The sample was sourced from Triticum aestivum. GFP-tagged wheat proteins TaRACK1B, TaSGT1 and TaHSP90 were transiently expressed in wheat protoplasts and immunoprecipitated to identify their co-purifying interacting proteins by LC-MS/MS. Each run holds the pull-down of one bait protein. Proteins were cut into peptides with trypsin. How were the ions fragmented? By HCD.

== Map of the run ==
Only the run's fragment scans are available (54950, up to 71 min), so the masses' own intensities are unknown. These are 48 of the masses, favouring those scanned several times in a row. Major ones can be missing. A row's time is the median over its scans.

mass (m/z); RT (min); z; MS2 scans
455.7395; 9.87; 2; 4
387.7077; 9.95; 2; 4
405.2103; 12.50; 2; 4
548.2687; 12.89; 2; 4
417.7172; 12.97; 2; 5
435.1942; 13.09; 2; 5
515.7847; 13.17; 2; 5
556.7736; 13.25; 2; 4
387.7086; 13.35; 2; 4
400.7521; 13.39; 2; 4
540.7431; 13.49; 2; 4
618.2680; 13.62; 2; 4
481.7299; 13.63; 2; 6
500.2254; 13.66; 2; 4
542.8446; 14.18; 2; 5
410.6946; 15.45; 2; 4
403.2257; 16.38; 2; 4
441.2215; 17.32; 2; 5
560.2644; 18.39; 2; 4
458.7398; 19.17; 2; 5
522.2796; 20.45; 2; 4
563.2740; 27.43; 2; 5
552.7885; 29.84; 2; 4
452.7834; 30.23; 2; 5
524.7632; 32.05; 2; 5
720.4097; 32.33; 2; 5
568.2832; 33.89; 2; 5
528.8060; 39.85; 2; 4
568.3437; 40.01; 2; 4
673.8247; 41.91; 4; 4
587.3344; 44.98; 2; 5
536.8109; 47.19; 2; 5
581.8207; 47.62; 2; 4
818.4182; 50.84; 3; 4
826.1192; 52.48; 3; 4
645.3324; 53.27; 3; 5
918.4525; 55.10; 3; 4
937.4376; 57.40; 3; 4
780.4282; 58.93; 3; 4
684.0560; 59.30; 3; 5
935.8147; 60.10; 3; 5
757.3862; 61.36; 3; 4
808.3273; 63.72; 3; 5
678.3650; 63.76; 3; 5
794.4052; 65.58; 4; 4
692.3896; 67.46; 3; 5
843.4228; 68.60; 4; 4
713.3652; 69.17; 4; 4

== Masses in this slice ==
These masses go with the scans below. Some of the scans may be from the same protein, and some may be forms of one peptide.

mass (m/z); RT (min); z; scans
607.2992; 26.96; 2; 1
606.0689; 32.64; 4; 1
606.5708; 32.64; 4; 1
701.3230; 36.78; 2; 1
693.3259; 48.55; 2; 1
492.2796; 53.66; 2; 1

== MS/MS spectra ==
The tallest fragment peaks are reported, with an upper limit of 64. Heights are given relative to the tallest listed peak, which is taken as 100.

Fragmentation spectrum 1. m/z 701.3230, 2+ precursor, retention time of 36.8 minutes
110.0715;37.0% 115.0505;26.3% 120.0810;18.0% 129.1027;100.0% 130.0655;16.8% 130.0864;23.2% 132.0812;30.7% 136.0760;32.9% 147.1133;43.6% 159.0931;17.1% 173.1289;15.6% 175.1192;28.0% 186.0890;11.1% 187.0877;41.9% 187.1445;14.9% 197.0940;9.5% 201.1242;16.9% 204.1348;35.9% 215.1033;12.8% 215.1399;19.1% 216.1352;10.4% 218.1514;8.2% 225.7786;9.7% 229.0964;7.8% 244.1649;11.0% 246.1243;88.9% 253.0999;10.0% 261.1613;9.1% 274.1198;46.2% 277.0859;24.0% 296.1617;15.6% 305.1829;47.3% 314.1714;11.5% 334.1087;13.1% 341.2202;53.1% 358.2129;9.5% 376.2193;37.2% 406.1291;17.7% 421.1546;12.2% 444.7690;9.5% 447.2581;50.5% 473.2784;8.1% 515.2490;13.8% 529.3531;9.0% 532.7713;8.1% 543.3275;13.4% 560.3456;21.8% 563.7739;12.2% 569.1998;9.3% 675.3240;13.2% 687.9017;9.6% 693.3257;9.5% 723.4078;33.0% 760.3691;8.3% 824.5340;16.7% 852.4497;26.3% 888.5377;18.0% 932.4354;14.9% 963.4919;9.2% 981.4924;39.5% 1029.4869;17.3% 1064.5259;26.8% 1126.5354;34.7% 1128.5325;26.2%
Putative IDs:
  SWM(ox)EEYIAATGK	confident, 99%
Labelled peaks:
ion	m/z
y1-H2O	129.1027
a2	246.1243
y5	447.2581
y3	305.1829
b2	274.1198
y1	147.1133
y9	981.4924
y4	376.2193
y2	204.1348
y7	723.4078
imm. Y	136.0760
y10-CH4SO	1064.5259
y8	852.4497
y10	1128.5325
internal M(ox)E	277.0859
y1-NH3	130.0864
y6	560.3456
internal M(ox)EE	406.1291
imm. W	159.0931
b3	421.1546
y4-H2O	358.2129

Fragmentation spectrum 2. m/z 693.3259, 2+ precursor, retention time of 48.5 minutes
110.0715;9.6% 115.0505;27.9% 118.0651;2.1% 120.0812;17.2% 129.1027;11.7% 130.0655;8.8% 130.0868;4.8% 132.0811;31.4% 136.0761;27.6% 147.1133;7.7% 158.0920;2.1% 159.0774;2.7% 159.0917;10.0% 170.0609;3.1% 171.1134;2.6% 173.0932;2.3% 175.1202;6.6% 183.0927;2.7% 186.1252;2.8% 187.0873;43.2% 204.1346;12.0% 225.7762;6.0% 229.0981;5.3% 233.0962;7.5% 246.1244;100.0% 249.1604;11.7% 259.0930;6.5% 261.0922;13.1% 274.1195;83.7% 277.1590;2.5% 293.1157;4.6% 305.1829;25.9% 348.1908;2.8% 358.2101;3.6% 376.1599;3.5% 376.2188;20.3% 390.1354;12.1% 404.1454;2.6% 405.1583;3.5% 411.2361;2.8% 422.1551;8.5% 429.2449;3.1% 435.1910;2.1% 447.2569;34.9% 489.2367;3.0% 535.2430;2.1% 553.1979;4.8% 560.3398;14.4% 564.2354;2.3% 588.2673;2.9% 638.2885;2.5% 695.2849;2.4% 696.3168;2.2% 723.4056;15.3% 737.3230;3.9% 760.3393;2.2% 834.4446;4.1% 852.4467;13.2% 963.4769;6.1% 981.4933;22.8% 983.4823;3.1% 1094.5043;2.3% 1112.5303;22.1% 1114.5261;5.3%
Relative to scan 1, the neutral mass is about 15.99 Da lighter. Shared peaks include that scan's y2, y3, y4, y5, y6, y7, y8 and y9. Shifted by that mass: scan 1's b3 to 405.1583, y10 to 1112.5303.
Putative IDs:
  SWMEEYIAATGK	confident, 99%
Labelled peaks:
ion	m/z
a2	246.1244
b2	274.1195
y5	447.2569
imm. Y	136.0761
y3	305.1829
y9	981.4933
y10	1112.5303
y4	376.2188
y7	723.4056
y6	560.3398
y8	852.4467
internal ME	261.0922
internal MEE	390.1354
y2	204.1346
y1-H2O	129.1027
imm. W	159.0917
internal EEY	422.1551
y1	147.1133
internal ME-CO	233.0962
internal EE	259.0930
y9-H2O	963.4769
y1-NH3	130.0868
internal MEEY	553.1979
internal EY	293.1157
y8-H2O	834.4446
y4-H2O	358.2101
b3	405.1583
y5-H2O	429.2449
internal YIA	348.1908
y2-H2O	186.1252
internal TG	159.0774
internal EEY-H2O	404.1454
internal AT	173.0932
internal EEYI	535.2430

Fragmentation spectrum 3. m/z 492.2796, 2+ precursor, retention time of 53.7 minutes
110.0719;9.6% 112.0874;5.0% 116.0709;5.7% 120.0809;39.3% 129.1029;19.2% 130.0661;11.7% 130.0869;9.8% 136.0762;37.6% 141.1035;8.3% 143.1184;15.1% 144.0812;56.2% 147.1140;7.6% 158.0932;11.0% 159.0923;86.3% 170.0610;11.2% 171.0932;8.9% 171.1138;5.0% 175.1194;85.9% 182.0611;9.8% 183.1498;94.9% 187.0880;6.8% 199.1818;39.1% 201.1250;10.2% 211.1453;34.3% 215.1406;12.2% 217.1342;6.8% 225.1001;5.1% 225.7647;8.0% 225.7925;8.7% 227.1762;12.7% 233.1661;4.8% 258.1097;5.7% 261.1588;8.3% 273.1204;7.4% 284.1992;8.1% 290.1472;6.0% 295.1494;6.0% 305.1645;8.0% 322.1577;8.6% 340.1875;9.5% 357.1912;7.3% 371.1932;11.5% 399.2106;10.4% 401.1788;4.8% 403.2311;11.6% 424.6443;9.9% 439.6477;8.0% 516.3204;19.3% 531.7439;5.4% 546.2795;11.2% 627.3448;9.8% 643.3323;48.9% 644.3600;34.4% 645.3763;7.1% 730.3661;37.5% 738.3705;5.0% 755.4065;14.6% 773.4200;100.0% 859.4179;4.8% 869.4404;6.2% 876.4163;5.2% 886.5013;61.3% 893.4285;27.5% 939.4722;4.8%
Putative IDs:
  PLEQLIDR	confident, 98%
Labelled peaks:
ion	m/z
y6	773.4200
a2	183.1498
y1	175.1194
y7	886.5013
internal LI-CO	199.1818
b2	211.1453
y4	516.3204
y6-H2O	755.4065
internal LI	227.1762
y3	403.2311
internal LEQ	371.1932
y1-NH3	158.0932
y5-NH3	627.3448
b3	340.1875
y2-NH3	273.1204
y2	290.1472
internal EQ	258.1097
imm. R-NH3	112.0874

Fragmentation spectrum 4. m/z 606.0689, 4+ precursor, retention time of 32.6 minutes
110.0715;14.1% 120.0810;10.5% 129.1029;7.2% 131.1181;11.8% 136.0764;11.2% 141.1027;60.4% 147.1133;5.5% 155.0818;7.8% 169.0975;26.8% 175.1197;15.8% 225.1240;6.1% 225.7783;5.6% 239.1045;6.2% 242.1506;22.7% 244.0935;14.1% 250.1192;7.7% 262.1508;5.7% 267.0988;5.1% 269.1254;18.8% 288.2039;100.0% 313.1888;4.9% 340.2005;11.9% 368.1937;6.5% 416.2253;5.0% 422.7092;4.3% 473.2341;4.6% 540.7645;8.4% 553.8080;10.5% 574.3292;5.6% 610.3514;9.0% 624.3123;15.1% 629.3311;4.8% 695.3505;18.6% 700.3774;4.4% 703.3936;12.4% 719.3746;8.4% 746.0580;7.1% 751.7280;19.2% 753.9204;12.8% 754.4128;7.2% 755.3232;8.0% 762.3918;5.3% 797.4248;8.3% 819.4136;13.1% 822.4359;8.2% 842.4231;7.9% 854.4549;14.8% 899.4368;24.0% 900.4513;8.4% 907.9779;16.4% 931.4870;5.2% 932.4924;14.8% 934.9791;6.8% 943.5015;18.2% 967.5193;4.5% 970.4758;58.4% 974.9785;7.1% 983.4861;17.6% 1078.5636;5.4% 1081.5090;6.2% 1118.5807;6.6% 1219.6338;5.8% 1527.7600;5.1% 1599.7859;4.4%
Putative IDs:
  APPGNVAGNHTWIGPPQRPADLR	confident, 99%
Labelled peaks:
ion	m/z
y2	288.2039
a2	141.1027
b2	169.0975
y21+++	751.7280
internal PGN	269.1254
y17++	943.5015
y16++	907.9779
y1	175.1197
imm. H	110.0715
y13++	753.9204
y12++	703.3936
y10++	553.8080
y11++	610.3514
y20+++	719.3746
y14++	822.4359
internal PG	155.0818
y17-NH3++	934.9791
y21-NH3++	1118.5807
internal PGNV	368.1937
y20++	1078.5636
y17+++	629.3311
y19+++	700.3774

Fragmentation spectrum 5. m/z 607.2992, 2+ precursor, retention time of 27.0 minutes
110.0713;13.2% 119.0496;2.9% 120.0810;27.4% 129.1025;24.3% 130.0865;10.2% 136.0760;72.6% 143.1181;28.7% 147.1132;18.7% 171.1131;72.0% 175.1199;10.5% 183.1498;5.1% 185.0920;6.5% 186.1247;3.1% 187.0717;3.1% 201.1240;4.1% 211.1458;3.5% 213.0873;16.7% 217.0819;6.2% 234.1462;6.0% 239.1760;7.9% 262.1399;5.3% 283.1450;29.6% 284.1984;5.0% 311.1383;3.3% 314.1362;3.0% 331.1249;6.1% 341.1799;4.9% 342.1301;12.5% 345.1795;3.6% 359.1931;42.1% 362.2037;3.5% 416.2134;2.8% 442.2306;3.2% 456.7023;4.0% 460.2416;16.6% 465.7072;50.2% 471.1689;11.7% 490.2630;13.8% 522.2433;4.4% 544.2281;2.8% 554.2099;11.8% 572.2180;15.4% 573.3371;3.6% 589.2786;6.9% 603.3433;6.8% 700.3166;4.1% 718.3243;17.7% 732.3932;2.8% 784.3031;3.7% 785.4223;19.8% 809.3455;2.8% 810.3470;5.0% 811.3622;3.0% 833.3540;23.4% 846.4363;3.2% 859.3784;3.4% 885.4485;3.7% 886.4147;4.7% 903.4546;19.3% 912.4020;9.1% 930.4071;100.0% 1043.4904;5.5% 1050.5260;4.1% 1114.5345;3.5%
Putative IDs:
  VAIPDEETPDK	confident, 99%
Labelled peaks:
ion	m/z
y8	930.4071
b2	171.1131
y8++	465.7072
y3	359.1931
a2	143.1181
y1-H2O	129.1025
y7	833.3540
y1	147.1132
y6	718.3243
internal PD	213.0873
y4	460.2416
internal PDEET	572.2180
internal PDE	342.1301
y1-NH3	130.0865
y8-H2O	912.4020
y5	589.2786
internal PD-CO	185.0920
y9	1043.4904
y2	262.1399
internal IP-CO	183.1498
b3	284.1984
y3-H2O	341.1799
y6-H2O	700.3166
y8-H2O++	456.7023
y10	1114.5345
internal IP	211.1458
y4-H2O	442.2306
internal TPD	314.1362

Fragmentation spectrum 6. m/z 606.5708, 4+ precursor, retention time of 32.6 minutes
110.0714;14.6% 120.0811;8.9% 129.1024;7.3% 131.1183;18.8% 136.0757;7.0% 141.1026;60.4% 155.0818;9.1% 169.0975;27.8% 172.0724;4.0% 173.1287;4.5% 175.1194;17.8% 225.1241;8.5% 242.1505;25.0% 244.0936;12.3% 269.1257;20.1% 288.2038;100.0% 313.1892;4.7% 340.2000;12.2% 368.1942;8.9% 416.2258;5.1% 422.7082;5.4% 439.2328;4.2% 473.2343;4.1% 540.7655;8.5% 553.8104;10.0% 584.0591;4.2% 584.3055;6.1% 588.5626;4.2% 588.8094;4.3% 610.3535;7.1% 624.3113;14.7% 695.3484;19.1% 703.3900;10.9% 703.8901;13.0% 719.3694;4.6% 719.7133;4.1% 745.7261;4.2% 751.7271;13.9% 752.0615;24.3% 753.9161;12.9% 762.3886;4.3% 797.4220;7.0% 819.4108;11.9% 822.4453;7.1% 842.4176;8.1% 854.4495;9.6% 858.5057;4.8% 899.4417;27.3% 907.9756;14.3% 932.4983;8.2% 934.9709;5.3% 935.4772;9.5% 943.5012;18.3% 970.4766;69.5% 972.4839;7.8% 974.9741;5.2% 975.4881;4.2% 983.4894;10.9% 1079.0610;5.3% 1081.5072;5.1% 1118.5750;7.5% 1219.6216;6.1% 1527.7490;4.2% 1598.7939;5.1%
Putative IDs:
  APPGNVAGNHTWIGPPQRPADLR at M+2	fairly confident, 95%
Labelled peaks:
ion	m/z
y2	288.2038
a2	141.1026
b2	169.0975
y21+++ isotope	752.0615
internal PGN	269.1257
y17++	943.5012
y1	175.1194
imm. H	110.0714
y16++	907.9756
y21+++	751.7271
y12++ isotope	703.8901
y13++	753.9161
y12++	703.3900
y10++	553.8104
internal PG	155.0818
internal PGNV	368.1942
y21-NH3++	1118.5750
y14++	822.4453
y11++	610.3535
internal PGNVA	439.2328
internal GN	172.0724

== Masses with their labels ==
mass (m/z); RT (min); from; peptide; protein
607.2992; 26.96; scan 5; VAIPDEETPDK; Glutaredoxin domain-containing protein (A0A3B6KGG9)
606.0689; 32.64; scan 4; APPGNVAGNHTWIGPPQRPADLR; Glutaredoxin domain-containing protein (A0A3B6KGG9)
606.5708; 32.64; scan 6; APPGNVAGNHTWIGPPQRPADLR at M+2; Glutaredoxin domain-containing protein (A0A3B6KGG9)
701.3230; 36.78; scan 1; SWM(ox)EEYIAATGK; Glutaredoxin domain-containing protein (A0A3B6KGG9)
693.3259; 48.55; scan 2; SWMEEYIAATGK; Glutaredoxin domain-containing protein (A0A3B6KGG9)
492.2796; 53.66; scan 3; PLEQLIDR; Glutaredoxin domain-containing protein (A0A3B6KGG9)

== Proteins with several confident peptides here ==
- Scans 1, 2, 3, 4, 5 and 6: 4 peptides of Glutaredoxin domain-containing protein (A0A3B6KGG9). These scans cover residues 222-232, 241-275 and 287-294 of its 389 residues.